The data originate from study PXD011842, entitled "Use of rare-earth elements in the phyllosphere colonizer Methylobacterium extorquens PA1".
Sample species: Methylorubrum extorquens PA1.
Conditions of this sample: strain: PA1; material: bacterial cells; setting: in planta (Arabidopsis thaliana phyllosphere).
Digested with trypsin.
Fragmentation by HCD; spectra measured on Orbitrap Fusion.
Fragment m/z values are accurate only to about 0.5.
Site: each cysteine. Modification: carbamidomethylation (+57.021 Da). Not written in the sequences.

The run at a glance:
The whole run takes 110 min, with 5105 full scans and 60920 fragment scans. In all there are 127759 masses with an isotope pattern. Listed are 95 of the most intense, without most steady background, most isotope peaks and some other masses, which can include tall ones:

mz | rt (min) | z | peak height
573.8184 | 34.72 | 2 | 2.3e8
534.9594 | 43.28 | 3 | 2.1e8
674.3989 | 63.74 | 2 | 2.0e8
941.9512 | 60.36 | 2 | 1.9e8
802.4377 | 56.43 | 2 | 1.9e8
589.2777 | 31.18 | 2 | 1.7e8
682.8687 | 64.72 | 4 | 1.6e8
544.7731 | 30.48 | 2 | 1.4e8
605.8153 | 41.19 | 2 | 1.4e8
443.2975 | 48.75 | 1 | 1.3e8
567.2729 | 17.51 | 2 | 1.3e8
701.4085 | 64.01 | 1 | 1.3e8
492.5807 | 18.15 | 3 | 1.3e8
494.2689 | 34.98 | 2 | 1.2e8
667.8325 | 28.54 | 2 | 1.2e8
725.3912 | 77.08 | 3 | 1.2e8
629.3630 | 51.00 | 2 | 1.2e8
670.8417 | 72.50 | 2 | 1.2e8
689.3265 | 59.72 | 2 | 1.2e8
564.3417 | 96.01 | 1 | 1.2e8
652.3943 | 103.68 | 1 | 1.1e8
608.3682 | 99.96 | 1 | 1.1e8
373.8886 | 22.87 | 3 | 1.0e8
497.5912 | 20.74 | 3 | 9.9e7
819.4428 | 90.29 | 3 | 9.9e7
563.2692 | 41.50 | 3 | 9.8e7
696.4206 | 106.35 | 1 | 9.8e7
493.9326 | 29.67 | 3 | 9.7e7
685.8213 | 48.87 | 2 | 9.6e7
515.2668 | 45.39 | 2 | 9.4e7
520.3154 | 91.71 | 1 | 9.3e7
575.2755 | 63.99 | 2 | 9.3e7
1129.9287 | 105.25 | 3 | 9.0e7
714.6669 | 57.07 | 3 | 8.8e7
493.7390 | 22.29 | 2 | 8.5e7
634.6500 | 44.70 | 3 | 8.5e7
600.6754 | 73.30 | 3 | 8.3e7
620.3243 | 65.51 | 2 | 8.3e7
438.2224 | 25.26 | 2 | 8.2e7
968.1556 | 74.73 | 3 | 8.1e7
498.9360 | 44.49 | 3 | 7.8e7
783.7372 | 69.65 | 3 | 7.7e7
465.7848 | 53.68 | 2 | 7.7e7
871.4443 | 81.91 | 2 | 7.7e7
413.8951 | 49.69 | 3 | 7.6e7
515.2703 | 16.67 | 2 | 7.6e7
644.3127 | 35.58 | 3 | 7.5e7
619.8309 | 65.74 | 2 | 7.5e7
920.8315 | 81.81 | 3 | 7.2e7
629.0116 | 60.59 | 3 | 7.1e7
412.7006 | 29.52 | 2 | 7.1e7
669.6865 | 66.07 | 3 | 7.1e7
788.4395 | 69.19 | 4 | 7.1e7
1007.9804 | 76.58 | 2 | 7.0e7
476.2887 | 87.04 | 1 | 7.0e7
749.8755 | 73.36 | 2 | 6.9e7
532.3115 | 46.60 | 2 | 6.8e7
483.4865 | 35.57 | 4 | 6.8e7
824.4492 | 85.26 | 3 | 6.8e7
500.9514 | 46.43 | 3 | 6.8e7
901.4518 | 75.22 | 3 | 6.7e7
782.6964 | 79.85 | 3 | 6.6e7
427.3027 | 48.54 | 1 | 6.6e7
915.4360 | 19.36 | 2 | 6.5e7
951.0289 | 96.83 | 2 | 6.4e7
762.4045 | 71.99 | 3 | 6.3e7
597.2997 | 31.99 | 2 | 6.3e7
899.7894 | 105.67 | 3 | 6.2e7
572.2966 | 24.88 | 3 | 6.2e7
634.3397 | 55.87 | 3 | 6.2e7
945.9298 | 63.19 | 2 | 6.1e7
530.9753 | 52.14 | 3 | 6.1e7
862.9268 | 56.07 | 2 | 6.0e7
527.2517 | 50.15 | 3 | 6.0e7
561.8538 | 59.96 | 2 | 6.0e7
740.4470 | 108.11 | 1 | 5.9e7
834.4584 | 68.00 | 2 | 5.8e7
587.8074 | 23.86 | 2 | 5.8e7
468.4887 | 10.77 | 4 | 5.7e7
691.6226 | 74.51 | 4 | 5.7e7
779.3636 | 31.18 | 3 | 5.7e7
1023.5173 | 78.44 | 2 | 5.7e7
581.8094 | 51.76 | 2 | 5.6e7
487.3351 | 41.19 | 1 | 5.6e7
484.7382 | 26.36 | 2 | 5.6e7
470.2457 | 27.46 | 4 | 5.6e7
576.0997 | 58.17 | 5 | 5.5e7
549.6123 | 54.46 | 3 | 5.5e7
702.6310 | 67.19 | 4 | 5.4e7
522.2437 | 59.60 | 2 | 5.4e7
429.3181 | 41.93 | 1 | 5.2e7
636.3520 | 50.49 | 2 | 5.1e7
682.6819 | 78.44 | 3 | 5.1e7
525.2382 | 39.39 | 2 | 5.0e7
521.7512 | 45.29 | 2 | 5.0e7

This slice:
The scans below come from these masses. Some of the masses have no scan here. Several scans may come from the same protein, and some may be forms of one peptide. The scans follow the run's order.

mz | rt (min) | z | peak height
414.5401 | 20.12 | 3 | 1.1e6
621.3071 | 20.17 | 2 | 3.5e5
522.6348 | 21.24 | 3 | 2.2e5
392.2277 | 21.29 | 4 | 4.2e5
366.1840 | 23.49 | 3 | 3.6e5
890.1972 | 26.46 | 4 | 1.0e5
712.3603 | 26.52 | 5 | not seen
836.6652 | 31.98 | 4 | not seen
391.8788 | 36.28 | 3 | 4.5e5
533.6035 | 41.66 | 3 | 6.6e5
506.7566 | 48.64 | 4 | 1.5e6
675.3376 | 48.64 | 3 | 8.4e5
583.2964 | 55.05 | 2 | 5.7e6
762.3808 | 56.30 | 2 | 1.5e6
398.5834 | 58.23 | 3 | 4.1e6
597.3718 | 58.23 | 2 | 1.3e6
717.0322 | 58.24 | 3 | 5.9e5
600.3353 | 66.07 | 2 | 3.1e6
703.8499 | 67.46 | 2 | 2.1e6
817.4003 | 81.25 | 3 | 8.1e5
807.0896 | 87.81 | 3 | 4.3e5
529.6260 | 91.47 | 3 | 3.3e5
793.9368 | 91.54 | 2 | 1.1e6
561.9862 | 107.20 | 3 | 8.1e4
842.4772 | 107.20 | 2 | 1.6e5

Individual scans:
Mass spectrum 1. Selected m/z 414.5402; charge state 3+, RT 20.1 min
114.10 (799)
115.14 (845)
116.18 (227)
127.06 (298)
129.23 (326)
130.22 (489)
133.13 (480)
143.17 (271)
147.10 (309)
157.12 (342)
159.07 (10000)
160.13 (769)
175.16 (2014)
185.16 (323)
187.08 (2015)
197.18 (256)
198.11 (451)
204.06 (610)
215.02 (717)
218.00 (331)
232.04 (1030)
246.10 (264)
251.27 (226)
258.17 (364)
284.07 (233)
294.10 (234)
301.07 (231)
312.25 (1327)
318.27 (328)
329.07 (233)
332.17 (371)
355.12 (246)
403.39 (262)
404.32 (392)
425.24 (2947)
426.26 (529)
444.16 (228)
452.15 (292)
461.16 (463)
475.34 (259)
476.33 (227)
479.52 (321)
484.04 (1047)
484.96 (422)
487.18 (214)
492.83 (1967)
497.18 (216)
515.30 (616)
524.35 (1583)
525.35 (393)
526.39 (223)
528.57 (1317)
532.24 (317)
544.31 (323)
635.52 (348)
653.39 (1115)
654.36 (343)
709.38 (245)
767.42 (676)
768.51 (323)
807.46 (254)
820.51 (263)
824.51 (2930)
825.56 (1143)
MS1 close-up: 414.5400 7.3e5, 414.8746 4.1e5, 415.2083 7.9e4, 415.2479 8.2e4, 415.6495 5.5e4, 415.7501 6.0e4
Labelled peaks: 175.16 y1 +R, 312.25 y2 +H, 425.24 y3 +L, 524.35 y4 +V, 653.39 y5 +E, 767.42 y6 +N, 824.51 y7 +G, 492.83 y8^2+ +C, 528.57 y9^2+ +A, 187.08 b2 +SV, 258.17 b3 +A, 475.34 b5 +CG, 159.07 a2, 426.26 y3 isotope, 525.35 y4 isotope, 654.36 y5 isotope, 768.51 y6 isotope, 825.56 y7 isotope
Shortlist:
1) SVACGNEVLHR (99%)

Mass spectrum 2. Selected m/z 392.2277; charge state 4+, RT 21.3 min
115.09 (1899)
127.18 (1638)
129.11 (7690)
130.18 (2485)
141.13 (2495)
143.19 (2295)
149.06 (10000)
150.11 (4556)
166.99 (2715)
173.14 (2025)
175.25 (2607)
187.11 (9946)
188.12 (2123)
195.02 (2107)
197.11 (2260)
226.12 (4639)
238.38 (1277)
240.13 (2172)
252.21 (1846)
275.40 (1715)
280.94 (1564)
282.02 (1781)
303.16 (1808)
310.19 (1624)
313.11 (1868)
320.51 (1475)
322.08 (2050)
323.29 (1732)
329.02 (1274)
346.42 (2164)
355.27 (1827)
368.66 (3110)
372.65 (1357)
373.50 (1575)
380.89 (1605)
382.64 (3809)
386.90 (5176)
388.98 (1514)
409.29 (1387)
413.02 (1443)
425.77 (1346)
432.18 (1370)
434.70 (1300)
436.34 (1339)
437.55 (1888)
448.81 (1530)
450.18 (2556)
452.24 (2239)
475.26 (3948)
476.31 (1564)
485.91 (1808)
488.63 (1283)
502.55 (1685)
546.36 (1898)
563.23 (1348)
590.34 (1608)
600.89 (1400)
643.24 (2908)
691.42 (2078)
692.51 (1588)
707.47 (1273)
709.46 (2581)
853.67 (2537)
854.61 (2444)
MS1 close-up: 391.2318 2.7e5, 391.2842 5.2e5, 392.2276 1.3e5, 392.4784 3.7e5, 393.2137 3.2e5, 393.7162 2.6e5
Labelled peaks: 475.26 y4, 643.24 y6 +PA, 853.67 y8 +PL, 129.11 y1-H2O, 197.11 b2-H2O, 187.11 a2, 546.36 y5 or b11^2+, 476.31 y4 isotope
Shortlist:
1) TLADSPKPLPAAEKK (95%)

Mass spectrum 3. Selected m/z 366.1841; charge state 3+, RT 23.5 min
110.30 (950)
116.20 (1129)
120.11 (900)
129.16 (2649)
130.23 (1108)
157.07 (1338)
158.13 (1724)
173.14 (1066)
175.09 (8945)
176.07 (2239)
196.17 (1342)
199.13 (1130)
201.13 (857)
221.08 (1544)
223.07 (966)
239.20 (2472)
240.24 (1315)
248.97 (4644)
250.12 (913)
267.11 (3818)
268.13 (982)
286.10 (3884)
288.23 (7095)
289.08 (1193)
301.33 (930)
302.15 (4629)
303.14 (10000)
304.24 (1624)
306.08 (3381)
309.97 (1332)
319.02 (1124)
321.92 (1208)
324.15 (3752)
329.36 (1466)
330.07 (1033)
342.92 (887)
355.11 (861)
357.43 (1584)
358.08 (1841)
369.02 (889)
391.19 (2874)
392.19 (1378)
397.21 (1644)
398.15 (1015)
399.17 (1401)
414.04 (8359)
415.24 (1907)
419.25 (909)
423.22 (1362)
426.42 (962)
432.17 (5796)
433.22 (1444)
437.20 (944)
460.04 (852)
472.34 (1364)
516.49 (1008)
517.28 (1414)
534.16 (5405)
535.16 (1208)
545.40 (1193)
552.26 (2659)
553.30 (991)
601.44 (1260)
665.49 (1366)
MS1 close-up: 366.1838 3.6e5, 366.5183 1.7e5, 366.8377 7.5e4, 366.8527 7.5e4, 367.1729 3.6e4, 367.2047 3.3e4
Labelled peaks: 175.09 y1 +R, 303.14 y2 +Q, 432.17 y3 +E, 267.11 b2 +EH, 324.15 b3 +G, 437.20 b4 +L, 552.26 b5 +D, 157.07 y1-H2O, 158.13 y1-NH3, 286.10 y2-NH3, 306.08 b3-H2O, 433.22 y3 isotope, 553.30 b5 isotope
Shortlist:
1) EHGLDLEQR (99%)

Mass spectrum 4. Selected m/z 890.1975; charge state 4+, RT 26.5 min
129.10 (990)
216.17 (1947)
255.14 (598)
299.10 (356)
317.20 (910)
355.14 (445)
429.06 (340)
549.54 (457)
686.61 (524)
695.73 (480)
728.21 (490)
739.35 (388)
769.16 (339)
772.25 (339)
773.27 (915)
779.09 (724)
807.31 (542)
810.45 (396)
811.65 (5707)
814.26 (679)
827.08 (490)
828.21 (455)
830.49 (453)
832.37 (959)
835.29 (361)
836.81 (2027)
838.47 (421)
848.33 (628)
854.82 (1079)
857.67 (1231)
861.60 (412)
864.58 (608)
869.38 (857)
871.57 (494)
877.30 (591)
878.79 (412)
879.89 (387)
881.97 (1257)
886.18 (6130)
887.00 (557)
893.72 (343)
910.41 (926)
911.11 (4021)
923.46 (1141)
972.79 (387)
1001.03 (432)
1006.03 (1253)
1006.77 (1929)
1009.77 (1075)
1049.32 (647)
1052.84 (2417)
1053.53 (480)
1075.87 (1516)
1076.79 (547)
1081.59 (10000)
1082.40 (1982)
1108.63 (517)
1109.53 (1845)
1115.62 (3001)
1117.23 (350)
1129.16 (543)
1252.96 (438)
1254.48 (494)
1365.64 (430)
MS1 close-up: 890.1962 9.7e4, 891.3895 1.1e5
Labelled peaks: 923.46 y8, 773.27 y14^2+, 830.49 y15^2+ +D, 1052.84 y20^2+, 1252.96 y24^2+, 1006.03 y29^3+, 1081.59 y31^3+ +PE, 216.17 b2 +SK, 317.20 b3 +T, 857.67 b17^2+, 299.10 b3-H2O
Shortlist:
1) SKTPETNAPQGNTQSGDGKDTARPVPAPQVQPQR (90%)

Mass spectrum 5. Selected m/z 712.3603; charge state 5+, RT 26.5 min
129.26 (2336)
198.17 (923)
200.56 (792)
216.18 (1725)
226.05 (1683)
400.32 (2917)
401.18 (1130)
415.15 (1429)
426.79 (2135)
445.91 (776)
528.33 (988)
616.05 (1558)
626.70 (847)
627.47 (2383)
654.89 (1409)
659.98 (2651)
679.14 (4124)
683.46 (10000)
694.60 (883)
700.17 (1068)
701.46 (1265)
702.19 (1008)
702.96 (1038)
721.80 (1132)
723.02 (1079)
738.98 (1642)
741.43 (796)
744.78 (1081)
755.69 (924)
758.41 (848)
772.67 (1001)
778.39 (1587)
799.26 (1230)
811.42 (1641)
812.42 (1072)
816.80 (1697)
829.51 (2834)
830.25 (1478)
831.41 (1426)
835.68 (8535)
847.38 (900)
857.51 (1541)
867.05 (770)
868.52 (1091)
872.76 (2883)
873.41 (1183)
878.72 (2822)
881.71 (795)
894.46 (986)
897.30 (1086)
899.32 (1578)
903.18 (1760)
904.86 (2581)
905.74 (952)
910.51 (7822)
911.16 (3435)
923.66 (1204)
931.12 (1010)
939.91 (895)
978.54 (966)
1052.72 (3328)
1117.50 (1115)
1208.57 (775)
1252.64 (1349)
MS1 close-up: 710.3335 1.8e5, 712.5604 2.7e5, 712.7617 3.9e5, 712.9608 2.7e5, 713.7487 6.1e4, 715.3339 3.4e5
The same neutral mass as scan 4, at another charge and at about the same time. Shared peaks include scan 4's b2, b17^2+, y8, y20^2+ and y24^2+.
Labelled peaks: 400.32 y3 +PQR, 200.56 y3^2+, 528.33 y4 +Q, 627.47 y5 +V, 755.69 y6 +Q, 426.79 y7^2+ +P, 923.66 y8 +A, 616.05 y17^3+, 1052.72 y20^2+ +SGD, 816.80 y23^3+ +NTQ, 1252.64 y24^2+ +G, 835.68 y24^3+, 910.51 y26^3+ +PQ, 216.18 b2 +SK, 758.41 b7, 829.51 b8 +A, 857.51 b17^2+, 903.18 b27^3+, 198.17 b2-H2O, 741.43 b7-NH3, 811.42 b8-H2O, 1208.57 b12-NH3, 812.42 b8-H2O isotope
Shortlist:
1) SKTPETNAPQGNTQSGDGKDTARPVPAPQVQPQR (99%)

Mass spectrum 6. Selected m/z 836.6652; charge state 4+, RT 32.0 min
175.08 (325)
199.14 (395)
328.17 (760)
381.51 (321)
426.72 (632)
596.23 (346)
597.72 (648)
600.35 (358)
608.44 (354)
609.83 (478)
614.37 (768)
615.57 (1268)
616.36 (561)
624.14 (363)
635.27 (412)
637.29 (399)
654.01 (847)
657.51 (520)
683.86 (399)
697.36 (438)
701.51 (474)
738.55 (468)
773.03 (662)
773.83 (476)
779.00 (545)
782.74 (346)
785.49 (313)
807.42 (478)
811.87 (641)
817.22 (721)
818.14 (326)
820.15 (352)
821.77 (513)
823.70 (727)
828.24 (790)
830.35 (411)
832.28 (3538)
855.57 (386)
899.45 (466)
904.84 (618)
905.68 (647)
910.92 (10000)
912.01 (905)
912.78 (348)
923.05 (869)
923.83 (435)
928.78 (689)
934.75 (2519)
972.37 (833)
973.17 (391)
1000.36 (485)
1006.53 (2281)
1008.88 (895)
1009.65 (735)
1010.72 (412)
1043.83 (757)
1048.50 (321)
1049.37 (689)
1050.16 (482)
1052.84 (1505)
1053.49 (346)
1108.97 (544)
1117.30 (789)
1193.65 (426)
Labelled peaks: 175.08 y1 +R, 923.05 y17^2+, 654.01 y18^3+ +D, 1008.88 y19^2+ +G, 1052.84 y20^2+ +S, 910.92 y26^3+, 199.14 b2 +TP, 328.17 b3 +E, 614.37 b6 +TNA, 972.37 y28^3+ or y18-NH3^2+, 832.28 precursor-H2O^4+
Shortlist:
1) TPETNAPQGNTQSGDGKDTARPVPAPQVQPQR via the M+1 peak (60%)
2) TPETNAPQGN[Deamidated]TQSGDGKDTARPVPAPQVQPQR (10%)
3) TPETNAPQGNTQ[Deamidated]SGDGKDTARPVPAPQVQPQR (10%)

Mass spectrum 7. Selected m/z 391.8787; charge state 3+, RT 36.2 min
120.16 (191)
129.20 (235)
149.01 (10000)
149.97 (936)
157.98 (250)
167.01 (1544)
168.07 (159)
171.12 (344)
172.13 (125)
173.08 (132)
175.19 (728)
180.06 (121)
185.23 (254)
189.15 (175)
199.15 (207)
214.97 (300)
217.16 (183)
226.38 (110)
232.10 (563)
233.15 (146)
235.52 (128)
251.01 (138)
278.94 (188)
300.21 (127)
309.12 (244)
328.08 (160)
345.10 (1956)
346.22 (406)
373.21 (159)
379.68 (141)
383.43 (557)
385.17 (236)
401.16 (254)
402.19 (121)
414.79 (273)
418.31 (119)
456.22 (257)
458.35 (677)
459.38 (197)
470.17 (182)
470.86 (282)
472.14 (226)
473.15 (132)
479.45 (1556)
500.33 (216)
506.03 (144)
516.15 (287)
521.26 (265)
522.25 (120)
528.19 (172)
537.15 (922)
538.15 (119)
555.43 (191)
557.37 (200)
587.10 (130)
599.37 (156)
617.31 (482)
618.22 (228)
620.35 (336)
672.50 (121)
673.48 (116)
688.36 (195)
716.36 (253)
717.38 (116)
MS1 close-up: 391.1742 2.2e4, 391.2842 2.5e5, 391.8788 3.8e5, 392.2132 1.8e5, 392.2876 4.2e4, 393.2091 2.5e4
Labelled peaks: 175.19 y1 +R, 232.10 y2 +G, 345.10 y3 +L, 458.35 y4 +L, 414.79 y7^2+ +RDV, 479.45 y8^2+ +E, 537.15 y9^2+ +D, 617.31 b5, 309.12 b5^2+, 716.36 b6 +V, 500.33 b9^2+ +LLG, 199.15 b2-H2O, 459.38 y4 isotope, 618.22 b5 isotope, 717.38 b6 isotope
Shortlist:
1) TDERDVLLGR (99%)

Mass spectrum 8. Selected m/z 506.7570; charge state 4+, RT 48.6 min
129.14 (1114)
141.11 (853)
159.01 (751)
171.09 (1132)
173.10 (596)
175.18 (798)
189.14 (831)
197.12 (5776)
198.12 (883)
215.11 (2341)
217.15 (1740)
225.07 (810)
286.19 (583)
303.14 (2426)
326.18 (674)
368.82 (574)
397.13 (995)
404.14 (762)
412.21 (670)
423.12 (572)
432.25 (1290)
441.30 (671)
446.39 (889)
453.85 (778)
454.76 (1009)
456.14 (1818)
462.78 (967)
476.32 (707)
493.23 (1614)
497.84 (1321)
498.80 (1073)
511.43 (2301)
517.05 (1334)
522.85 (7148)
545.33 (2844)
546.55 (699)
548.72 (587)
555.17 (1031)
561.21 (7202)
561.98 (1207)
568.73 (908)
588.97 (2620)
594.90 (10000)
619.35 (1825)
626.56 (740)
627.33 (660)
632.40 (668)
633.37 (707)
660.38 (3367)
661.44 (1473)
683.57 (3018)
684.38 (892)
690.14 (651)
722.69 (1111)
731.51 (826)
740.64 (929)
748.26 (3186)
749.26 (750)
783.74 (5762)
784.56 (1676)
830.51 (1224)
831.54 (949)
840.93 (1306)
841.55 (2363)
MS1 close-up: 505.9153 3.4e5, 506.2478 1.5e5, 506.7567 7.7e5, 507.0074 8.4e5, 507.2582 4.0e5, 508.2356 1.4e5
Against scan 3, this peptide measures about 927.47 Da heavier. Recurring here: that scan's y1, y2 and y3.
Labelled peaks: 175.18 y1 +R, 303.14 y2 +Q, 432.25 y3 +E, 545.33 y4 +L, 660.38 y5 +D, 830.51 y7 +GL, 548.72 y9^2+ +EH, 683.57 y11^2+ +IR, 748.26 y12^2+ +E, 783.74 y13^2+ +A, 522.85 y13^3+, 840.93 y14^2+ +D, 561.21 y14^3+, 594.90 y15^3+ +T, 740.64 b13^2+, 286.19 y2-NH3, 326.18 b3-H2O, 441.30 b4-H2O, 731.51 b13-H2O^2+, 661.44 y5 isotope
Shortlist:
1) ELTDAEIREHGLDLEQR (99%)

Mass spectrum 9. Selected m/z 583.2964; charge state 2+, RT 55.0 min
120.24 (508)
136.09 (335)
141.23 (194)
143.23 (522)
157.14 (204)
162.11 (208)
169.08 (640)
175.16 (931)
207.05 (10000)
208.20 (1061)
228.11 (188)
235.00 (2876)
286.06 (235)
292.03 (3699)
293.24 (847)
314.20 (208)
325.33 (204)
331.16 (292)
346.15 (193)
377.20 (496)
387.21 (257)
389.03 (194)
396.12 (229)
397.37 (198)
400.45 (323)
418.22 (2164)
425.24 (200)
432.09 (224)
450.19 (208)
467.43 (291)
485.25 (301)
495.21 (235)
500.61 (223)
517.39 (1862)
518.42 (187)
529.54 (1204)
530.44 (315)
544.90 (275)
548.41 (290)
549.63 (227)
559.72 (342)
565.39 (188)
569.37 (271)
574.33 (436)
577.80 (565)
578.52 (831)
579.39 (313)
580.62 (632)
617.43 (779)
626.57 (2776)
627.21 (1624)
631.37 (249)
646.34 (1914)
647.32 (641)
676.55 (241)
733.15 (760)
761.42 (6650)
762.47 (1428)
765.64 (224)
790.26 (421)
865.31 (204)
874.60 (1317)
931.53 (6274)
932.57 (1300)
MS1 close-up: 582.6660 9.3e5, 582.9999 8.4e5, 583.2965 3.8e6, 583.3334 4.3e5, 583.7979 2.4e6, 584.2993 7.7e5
Labelled peaks: 175.16 y1 +R, 331.16 y3 +GV, 418.22 y4 +S, 517.39 y5 +V, 646.34 y6 +E, 761.42 y7 +D, 874.60 y8 +I, 931.53 y9 +G, 235.00 b2 +SF, 292.03 b3 +G, 157.14 y1-H2O, 314.20 y3-NH3, 387.21 b4-H2O, 631.37 b6-H2O, 207.05 a2, 377.20 a4, 574.33 precursor-H2O^2+, 120.24 imm(F), 518.42 y5 isotope, 647.32 y6 isotope, 762.47 y7 isotope, 932.57 y9 isotope
Shortlist:
1) SFGIDEVSGVR (99%)

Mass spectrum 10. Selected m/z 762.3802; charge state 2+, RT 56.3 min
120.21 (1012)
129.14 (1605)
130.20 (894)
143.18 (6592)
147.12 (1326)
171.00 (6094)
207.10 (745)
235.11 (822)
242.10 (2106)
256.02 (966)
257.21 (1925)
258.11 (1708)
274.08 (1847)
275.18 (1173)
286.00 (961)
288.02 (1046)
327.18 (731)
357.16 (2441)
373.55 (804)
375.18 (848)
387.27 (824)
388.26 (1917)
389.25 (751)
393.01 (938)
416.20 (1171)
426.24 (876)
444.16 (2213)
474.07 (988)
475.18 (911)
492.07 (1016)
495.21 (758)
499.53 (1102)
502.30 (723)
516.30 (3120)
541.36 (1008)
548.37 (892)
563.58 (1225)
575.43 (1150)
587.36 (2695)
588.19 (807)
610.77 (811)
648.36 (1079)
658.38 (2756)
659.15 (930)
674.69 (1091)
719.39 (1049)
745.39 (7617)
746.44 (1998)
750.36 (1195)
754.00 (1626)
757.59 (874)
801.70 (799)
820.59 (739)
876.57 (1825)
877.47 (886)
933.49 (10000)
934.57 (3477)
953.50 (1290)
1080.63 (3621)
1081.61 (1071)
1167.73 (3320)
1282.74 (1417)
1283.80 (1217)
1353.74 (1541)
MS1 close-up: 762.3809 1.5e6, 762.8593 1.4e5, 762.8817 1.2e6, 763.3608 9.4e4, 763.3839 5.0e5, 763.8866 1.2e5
Labelled peaks: 147.12 y1 +K, 275.18 y2 +Q, 388.26 y3 +L, 516.30 y4 +Q, 587.36 y5 +A, 658.38 y6 +A, 745.39 y7 +S, 876.57 y8 +M, 933.49 y9 +G, 1080.63 y10 +F, 1167.73 y11 +S, 1282.74 y12 +D, 1353.74 y13 +A, 171.00 b2 +AV, 242.10 b3 +A, 357.16 b4 +D, 444.16 b5 +S, 648.36 b7 +FG, 129.14 y1-H2O, 257.21 y2-H2O, 426.24 b5-H2O, 143.18 a2, 416.20 a5, 120.21 imm(F), 588.19 y5 isotope, 746.44 y7 isotope, 877.47 y8 isotope, 934.57 y9 isotope, 1081.61 y10 isotope, 1283.80 y12 isotope
Shortlist:
1) AVADSFGMSAAQLQK (99%)

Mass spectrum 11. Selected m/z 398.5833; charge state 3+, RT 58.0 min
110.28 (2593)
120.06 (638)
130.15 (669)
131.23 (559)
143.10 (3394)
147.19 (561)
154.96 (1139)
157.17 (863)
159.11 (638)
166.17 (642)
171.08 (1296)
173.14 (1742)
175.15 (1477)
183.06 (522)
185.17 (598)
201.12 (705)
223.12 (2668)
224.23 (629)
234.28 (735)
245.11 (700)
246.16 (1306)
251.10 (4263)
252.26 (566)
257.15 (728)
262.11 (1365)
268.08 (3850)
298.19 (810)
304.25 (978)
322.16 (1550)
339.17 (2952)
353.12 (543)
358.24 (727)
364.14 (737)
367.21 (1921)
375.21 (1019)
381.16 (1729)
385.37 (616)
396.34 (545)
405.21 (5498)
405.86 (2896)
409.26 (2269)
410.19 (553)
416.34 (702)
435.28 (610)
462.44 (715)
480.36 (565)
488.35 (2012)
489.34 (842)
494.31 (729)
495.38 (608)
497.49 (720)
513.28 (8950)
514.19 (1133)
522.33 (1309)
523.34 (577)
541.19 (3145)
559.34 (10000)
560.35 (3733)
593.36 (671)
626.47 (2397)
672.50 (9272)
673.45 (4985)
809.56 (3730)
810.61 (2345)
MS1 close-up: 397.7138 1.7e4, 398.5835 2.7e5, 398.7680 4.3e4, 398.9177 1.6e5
Labelled peaks: 175.15 y1 +R, 262.11 y2 +S, 375.21 y3 +L, 488.35 y4 +I, 559.34 y5 +A, 672.50 y6 +L, 809.56 y7 +H, 405.21 y7^2+, 497.49 y9^2+ +AI, 541.19 y10^2+ +S, 201.12 b2 +IS, 385.37 b4 +AI, 522.33 b5 +H, 157.17 y1-H2O, 358.24 y3-NH3, 183.06 b2-H2O, 367.21 b4-H2O, 173.14 a2, 489.34 y4 isotope, 523.34 b5 isotope, 560.35 y5 isotope, 673.45 y6 isotope, 810.61 y7 isotope
Shortlist:
1) ISAIHLAILSR (99%)

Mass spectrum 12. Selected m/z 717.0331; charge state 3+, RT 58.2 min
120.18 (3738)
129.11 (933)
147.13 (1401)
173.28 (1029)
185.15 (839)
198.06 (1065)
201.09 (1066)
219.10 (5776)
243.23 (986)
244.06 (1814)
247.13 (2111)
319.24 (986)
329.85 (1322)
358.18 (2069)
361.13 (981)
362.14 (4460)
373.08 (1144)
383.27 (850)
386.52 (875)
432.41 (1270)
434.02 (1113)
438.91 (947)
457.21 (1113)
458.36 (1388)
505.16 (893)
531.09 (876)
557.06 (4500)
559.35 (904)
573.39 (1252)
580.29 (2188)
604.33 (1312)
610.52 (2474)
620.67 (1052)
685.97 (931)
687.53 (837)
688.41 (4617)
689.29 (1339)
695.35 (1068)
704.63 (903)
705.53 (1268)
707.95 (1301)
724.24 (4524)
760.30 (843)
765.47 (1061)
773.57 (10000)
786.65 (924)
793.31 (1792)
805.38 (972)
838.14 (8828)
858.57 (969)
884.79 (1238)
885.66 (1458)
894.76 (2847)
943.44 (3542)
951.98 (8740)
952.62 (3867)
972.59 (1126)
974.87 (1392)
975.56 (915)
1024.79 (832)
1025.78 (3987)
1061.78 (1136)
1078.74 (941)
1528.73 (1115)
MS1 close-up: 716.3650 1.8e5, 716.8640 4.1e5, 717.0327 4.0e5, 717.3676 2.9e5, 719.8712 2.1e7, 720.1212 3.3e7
Labelled peaks: 147.13 y1 +K, 361.13 y3 +TL, 432.41 y4 +A, 760.30 y7 +QAE, 580.29 y10^2+ +NRE, 688.41 y12^2+ +SE, 724.24 y13^2+ +A, 773.57 y14^2+ +V, 838.14 y15^2+ +E, 951.98 y17^2+ +DL, 1025.78 y18^2+ +F, 247.13 b2 +VF, 362.14 b3 +D, 604.33 b5 +LE, 695.35 b12^2+, 129.11 y1-H2O, 243.23 y2-NH3, 1528.73 y14-NH3, 457.21 b4-H2O, 219.10 a2, 894.76 y16^2+ or b16^2+, 120.18 imm(F)
Shortlist:
1) VFDLEVASENREQAEATLK (99%)

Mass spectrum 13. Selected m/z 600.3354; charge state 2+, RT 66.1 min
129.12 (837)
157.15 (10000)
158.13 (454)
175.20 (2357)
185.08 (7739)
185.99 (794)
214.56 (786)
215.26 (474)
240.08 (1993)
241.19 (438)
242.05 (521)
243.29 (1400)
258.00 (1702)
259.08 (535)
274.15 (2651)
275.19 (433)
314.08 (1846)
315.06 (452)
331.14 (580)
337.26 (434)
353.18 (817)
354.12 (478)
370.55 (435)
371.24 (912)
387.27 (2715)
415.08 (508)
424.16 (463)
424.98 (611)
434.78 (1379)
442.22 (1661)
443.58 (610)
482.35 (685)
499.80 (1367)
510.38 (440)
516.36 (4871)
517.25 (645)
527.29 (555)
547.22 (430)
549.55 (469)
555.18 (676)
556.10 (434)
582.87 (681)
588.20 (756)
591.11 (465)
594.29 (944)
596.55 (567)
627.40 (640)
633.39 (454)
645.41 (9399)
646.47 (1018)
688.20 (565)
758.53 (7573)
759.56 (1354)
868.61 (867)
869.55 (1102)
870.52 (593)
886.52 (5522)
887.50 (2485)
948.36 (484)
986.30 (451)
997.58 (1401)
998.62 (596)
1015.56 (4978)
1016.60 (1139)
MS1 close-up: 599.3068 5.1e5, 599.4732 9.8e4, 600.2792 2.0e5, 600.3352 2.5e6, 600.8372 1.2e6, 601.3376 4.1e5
Labelled peaks: 175.20 y1 +R, 274.15 y2 +V, 387.27 y3 +I, 516.36 y4 +E, 645.41 y5 +E, 758.53 y6 +L, 886.52 y7 +Q, 1015.56 y8 +E, 185.08 b2 +AL, 314.08 b3 +E, 442.22 b4 +Q, 555.18 b5 +L, 627.40 y5-H2O, 869.55 y7-NH3, 434.78 y7-H2O^2+, 424.16 b4-H2O, 157.15 a2, 527.29 a5, 997.58 y8-H2O or a9, 517.25 y4 isotope, 646.47 y5 isotope, 759.56 y6 isotope, 870.52 y7-NH3 isotope, 887.50 y7 isotope, 1016.60 y8 isotope
Shortlist:
1) ALEQLEEIVR (99%)

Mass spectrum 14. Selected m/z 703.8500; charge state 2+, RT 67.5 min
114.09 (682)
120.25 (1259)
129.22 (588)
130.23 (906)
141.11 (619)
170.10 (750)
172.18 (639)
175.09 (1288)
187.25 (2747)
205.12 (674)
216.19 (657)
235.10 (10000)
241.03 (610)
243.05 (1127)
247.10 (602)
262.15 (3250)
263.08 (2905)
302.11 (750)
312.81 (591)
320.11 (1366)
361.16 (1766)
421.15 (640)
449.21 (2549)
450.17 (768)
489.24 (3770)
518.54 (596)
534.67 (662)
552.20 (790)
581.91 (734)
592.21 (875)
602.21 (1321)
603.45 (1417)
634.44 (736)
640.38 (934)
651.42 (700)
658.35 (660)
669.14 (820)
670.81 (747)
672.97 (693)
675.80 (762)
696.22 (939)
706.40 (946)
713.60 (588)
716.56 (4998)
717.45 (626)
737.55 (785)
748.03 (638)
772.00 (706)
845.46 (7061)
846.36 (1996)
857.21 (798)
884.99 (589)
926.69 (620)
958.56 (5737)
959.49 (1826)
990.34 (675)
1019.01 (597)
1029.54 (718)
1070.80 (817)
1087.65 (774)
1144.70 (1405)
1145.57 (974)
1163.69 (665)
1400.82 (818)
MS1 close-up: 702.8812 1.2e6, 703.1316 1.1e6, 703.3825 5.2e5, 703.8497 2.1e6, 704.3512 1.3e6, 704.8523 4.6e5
Labelled peaks: 175.09 y1 +R, 262.15 y2 +S, 361.16 y3 +V, 489.24 y4 +Q, 602.21 y5 +L, 716.56 y6 +N, 845.46 y7 +E, 958.56 y8 +I, 1087.65 y9 +E, 1144.70 y10 +G, 263.08 b2 +DF, 320.11 b3 +G, 449.21 b4 +E, 1145.57 b10, 302.11 b3-H2O, 1029.54 b9-NH3, 235.10 a2, 421.15 a4, 120.25 imm(F), 450.17 b4 isotope, 717.45 y6 isotope, 846.36 y7 isotope, 959.49 y8 isotope
Shortlist:
1) DFGEIENLQVSR (99%)

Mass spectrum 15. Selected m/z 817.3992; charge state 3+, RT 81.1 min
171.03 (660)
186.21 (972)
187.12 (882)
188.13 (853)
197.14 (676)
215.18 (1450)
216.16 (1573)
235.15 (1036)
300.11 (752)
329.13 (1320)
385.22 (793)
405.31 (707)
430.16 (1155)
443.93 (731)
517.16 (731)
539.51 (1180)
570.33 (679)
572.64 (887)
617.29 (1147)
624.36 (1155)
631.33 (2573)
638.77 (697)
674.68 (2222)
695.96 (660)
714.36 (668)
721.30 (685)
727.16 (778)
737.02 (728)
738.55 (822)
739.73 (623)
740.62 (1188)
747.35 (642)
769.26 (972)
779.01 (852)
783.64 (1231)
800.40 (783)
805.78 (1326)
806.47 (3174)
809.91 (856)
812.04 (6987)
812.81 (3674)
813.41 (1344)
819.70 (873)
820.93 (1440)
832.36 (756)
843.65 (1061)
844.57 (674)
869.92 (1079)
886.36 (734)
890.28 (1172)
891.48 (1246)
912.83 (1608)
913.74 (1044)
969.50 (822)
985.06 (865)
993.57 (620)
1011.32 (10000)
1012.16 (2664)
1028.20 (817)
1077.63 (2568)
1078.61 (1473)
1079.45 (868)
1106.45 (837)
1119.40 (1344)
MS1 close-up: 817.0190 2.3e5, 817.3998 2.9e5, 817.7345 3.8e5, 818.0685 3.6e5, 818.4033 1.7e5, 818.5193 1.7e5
Labelled peaks: 405.31 y3 +TER, 631.33 y5 +PE, 1077.63 y9, 539.51 y9^2+, 624.36 y11^2+ +GI, 738.55 y13^2+ +LD, 812.04 y14^2+ +F, 912.83 y16^2+ +SD, 1011.32 y18^2+ +PV, 674.68 y18^3+, 215.18 b2 +LT, 329.13 b3 +N, 430.16 b4 +T, 517.16 y4-NH3, 197.14 b2-H2O, 800.40 a8, 1078.61 y9 isotope
Shortlist:
1) LTNTPVSDFLDGIPHPDPETER (99%)

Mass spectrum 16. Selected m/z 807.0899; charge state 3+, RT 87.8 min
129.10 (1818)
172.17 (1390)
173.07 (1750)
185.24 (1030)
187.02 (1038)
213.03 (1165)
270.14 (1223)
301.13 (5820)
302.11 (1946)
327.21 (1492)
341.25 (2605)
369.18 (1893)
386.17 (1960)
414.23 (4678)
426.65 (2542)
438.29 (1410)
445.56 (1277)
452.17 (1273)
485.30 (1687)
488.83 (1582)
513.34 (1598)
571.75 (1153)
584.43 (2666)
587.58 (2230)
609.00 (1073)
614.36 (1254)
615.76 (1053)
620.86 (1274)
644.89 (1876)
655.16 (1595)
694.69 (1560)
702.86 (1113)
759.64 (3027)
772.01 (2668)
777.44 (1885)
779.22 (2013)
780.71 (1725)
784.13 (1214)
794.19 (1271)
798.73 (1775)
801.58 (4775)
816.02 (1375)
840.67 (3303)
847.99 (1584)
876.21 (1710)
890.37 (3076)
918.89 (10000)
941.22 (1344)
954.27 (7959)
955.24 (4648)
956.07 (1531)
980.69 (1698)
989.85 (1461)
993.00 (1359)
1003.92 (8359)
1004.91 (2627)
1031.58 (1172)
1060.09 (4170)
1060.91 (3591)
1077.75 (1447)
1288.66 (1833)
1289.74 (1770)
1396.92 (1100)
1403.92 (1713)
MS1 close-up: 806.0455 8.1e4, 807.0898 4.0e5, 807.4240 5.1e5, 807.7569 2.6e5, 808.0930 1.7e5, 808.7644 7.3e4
Labelled peaks: 1288.66 y11, 644.89 y11^2+, 1403.92 y12 +D, 784.13 y13^2+ +Y, 840.67 y14^2+ +I, 890.37 y15^2+ +V, 918.89 y16^2+ +G, 954.27 y17^2+ +A, 1003.92 y18^2+ +V, 1060.09 y19^2+ +I, 173.07 b2 +DG, 301.13 b3 +Q, 414.23 b4 +I, 513.34 b5 +V, 584.43 b6 +A, 772.01 b15^2+, 485.30 a5, 1289.74 y11 isotope
Shortlist:
1) DGQIVAGVIYDPAKDELFIAER (99%)

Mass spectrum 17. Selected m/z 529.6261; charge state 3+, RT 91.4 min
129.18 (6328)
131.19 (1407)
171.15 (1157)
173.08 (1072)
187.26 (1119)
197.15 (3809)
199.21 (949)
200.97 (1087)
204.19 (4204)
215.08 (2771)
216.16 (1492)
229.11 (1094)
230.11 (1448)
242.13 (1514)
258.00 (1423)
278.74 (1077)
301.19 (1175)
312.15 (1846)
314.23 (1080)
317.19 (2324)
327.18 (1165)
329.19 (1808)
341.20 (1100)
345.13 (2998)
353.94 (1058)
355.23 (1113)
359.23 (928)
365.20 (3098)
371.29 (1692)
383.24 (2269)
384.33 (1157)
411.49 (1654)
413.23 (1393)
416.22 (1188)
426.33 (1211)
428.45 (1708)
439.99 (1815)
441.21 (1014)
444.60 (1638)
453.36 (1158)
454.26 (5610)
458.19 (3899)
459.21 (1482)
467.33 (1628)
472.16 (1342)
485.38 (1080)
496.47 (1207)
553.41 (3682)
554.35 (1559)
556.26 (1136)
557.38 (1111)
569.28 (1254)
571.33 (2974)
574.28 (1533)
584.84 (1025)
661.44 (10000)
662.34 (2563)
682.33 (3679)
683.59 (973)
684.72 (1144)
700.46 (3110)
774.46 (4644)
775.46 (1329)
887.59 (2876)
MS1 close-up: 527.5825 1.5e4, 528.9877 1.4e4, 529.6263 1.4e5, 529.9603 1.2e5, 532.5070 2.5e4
Labelled peaks: 204.19 y2 +KG, 317.19 y3 +L, 574.28 y5 +QE, 661.44 y6 +S, 774.46 y7 +L, 887.59 y8 +I, 444.60 y8^2+, 700.46 b7, 312.15 b3-H2O, 383.24 b4-H2O, 454.26 b5-H2O, 553.41 b6-H2O, 683.59 b13-H2O^2+, 571.33 b6 or b11^2+, 554.35 b6-H2O isotope, 662.34 y6 isotope, 775.46 y7 isotope
Shortlist:
1) ELSAAVEILSQELKG (99%)

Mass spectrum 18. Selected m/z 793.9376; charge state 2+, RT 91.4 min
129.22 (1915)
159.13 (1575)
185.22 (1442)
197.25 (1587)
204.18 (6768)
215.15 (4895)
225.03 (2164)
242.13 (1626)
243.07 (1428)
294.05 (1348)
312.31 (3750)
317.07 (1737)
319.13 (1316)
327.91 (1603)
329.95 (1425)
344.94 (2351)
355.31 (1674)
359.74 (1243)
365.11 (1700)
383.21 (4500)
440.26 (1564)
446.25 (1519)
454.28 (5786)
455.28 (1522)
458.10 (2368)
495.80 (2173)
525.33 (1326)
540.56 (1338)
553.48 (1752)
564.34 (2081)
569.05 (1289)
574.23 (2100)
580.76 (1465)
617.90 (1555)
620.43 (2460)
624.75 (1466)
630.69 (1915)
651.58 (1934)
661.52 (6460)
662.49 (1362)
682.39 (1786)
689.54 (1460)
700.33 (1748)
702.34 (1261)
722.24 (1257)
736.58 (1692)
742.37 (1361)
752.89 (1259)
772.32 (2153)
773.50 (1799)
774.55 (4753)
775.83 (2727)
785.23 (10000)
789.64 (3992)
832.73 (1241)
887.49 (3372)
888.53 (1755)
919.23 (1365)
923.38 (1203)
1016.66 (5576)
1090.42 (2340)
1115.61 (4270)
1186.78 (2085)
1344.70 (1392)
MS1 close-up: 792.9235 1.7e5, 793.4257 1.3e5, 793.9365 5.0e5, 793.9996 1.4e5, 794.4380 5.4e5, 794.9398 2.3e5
The same neutral mass as scan 17, at another charge and at about the same time. Shared peaks include that scan's b7, y2, y3, y5, y6, y7 and y8.
Labelled peaks: 204.18 y2 +KG, 317.07 y3 +L, 446.25 y4 +E, 574.23 y5 +Q, 661.52 y6 +S, 774.55 y7 +L, 887.49 y8 +I, 1016.66 y9 +E, 1115.61 y10 +V, 1186.78 y11 +A, 1344.70 y13 +SA, 700.33 b7, 312.31 b3-H2O, 383.21 b4-H2O, 454.28 b5-H2O, 553.48 b6-H2O, 682.39 b7-H2O, 215.15 a2, 785.23 precursor-H2O^2+, 455.28 b5-H2O isotope, 662.49 y6 isotope, 888.53 y8 isotope
Shortlist:
1) ELSAAVEILSQELKG (99%)

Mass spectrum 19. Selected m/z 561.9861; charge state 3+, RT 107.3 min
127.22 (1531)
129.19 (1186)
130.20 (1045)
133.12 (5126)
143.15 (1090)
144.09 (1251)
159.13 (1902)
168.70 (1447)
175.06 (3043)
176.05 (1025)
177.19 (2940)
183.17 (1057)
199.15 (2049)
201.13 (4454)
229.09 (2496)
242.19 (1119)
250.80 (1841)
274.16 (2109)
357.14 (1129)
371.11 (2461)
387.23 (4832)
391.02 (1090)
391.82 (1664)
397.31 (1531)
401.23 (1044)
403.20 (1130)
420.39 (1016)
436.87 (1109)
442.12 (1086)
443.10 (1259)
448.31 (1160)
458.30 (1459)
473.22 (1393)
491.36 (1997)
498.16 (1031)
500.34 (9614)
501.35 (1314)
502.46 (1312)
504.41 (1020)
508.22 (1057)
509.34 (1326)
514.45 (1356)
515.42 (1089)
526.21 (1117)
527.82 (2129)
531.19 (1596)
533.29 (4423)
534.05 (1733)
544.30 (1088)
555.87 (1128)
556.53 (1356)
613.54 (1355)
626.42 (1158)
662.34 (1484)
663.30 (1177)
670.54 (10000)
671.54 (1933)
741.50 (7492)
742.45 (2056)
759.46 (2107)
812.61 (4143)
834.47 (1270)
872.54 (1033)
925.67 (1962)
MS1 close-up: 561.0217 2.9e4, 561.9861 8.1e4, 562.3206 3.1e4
Labelled peaks: 175.06 y1 +R, 274.16 y2 +V, 387.23 y3 +L, 500.34 y4 +I, 250.80 y4^2+, 670.54 y6 +GI, 741.50 y7 +A, 812.61 y8 +A, 925.67 y9 +I, 229.09 b2 +DL, 357.14 b3 +Q, 458.30 b4 +T, 436.87 b7^2+ +WDI, 508.22 b9^2+ +AA, 201.13 a2, 159.13 imm(W), 501.35 y4 isotope, 671.54 y6 isotope, 742.45 y7 isotope
Shortlist:
1) DLQTWDIAAGIILVR (99%)

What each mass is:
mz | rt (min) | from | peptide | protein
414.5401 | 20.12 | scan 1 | SVACGNEVLHR | Inositol-1-monophosphatase (A0A1S1P2W4)
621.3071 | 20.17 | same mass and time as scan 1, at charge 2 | SVACGNEVLHR | Inositol-1-monophosphatase (A0A1S1P2W4)
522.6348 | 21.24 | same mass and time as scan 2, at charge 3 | TLADSPKPLPAAEKK | C-type cytochrome (A0AAX3WI59)
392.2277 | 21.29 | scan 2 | TLADSPKPLPAAEKK | C-type cytochrome (A0AAX3WI59)
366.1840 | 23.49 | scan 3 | EHGLDLEQR | Uncharacterized protein (A0A1S1P6M5)
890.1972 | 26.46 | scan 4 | SKTPETNAPQGNTQSGDGKDTARPVPAPQVQPQR | C-type cytochrome (A0AAX3WI59)
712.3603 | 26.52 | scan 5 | SKTPETNAPQGNTQSGDGKDTARPVPAPQVQPQR | C-type cytochrome (A0AAX3WI59)
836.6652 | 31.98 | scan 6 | TPETNAPQGNTQSGDGKDTARPVPAPQVQPQR via the M+1 peak (uncertain) | C-type cytochrome (A0AAX3WI59), if the peptide is right
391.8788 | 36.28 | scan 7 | TDERDVLLGR | Transcriptional regulator (A0A1S1P221)
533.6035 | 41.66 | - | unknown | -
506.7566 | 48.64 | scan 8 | ELTDAEIREHGLDLEQR | Uncharacterized protein (A0A1S1P6M5)
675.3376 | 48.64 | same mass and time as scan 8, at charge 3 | ELTDAEIREHGLDLEQR | Uncharacterized protein (A0A1S1P6M5)
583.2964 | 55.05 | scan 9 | SFGIDEVSGVR | purS
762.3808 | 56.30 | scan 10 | AVADSFGMSAAQLQK | Transcriptional regulator (A0A1S1P221)
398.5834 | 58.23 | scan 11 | ISAIHLAILSR | Transcriptional regulator (A0A1S1P221)
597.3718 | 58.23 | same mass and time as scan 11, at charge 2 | ISAIHLAILSR | Transcriptional regulator (A0A1S1P221)
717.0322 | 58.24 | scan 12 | VFDLEVASENREQAEATLK | purS
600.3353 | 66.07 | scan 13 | ALEQLEEIVR | xseB
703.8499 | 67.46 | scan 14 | DFGEIENLQVSR | Inositol-1-monophosphatase (A0A1S1P2W4)
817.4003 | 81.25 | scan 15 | LTNTPVSDFLDGIPHPDPETER | Transcriptional regulator (A0A1S1P221)
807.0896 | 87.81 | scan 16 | DGQIVAGVIYDPAKDELFIAER | Inositol-1-monophosphatase (A0A1S1P2W4)
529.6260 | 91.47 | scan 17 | ELSAAVEILSQELKG | Transcriptional regulator (A0A1S1P221)
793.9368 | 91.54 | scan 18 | ELSAAVEILSQELKG | Transcriptional regulator (A0A1S1P221)
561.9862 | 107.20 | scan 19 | DLQTWDIAAGIILVR | Inositol-1-monophosphatase (A0A1S1P2W4)
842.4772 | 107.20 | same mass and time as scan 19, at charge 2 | DLQTWDIAAGIILVR | Inositol-1-monophosphatase (A0A1S1P2W4)

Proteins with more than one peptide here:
- Scans 1, 14, 16 and 19: 4 peptides of Inositol-1-monophosphatase (BK022_18435, A0A1S1P2W4, Methylorubrum extorquens). These scans cover residues 24-35, 110-131, 209-223 and 243-253 of its 264 residues.
- Scans 2, 4 and 5: 2 peptides of C-type cytochrome (KEC54_01455, A0AAX3WI59, Methylorubrum extorquens). These scans cover residues 168-182 and 228-261 of its 305 residues. Scan 6 may belong here too.
- Scans 3 and 8: 2 peptides of Uncharacterized protein (BK022_08780, A0A1S1P6M5, Methylorubrum extorquens). These scans cover residues 53-69 of its 80 residues.
- Scans 7, 10, 11, 15, 17 and 18: 5 peptides of Transcriptional regulator (BK022_20170, A0A1S1P221, Methylorubrum extorquens). These scans cover residues 6-15, 30-44, 52-84 and 121-135 of its 135 residues.
- Scans 9 and 12: 2 peptides of Phosphoribosylformylglycinamidine synthase subunit PurS (purS, B7KY33, Methylorubrum extorquens). These scans cover residues 27-37 and 41-59 of its 79 residues.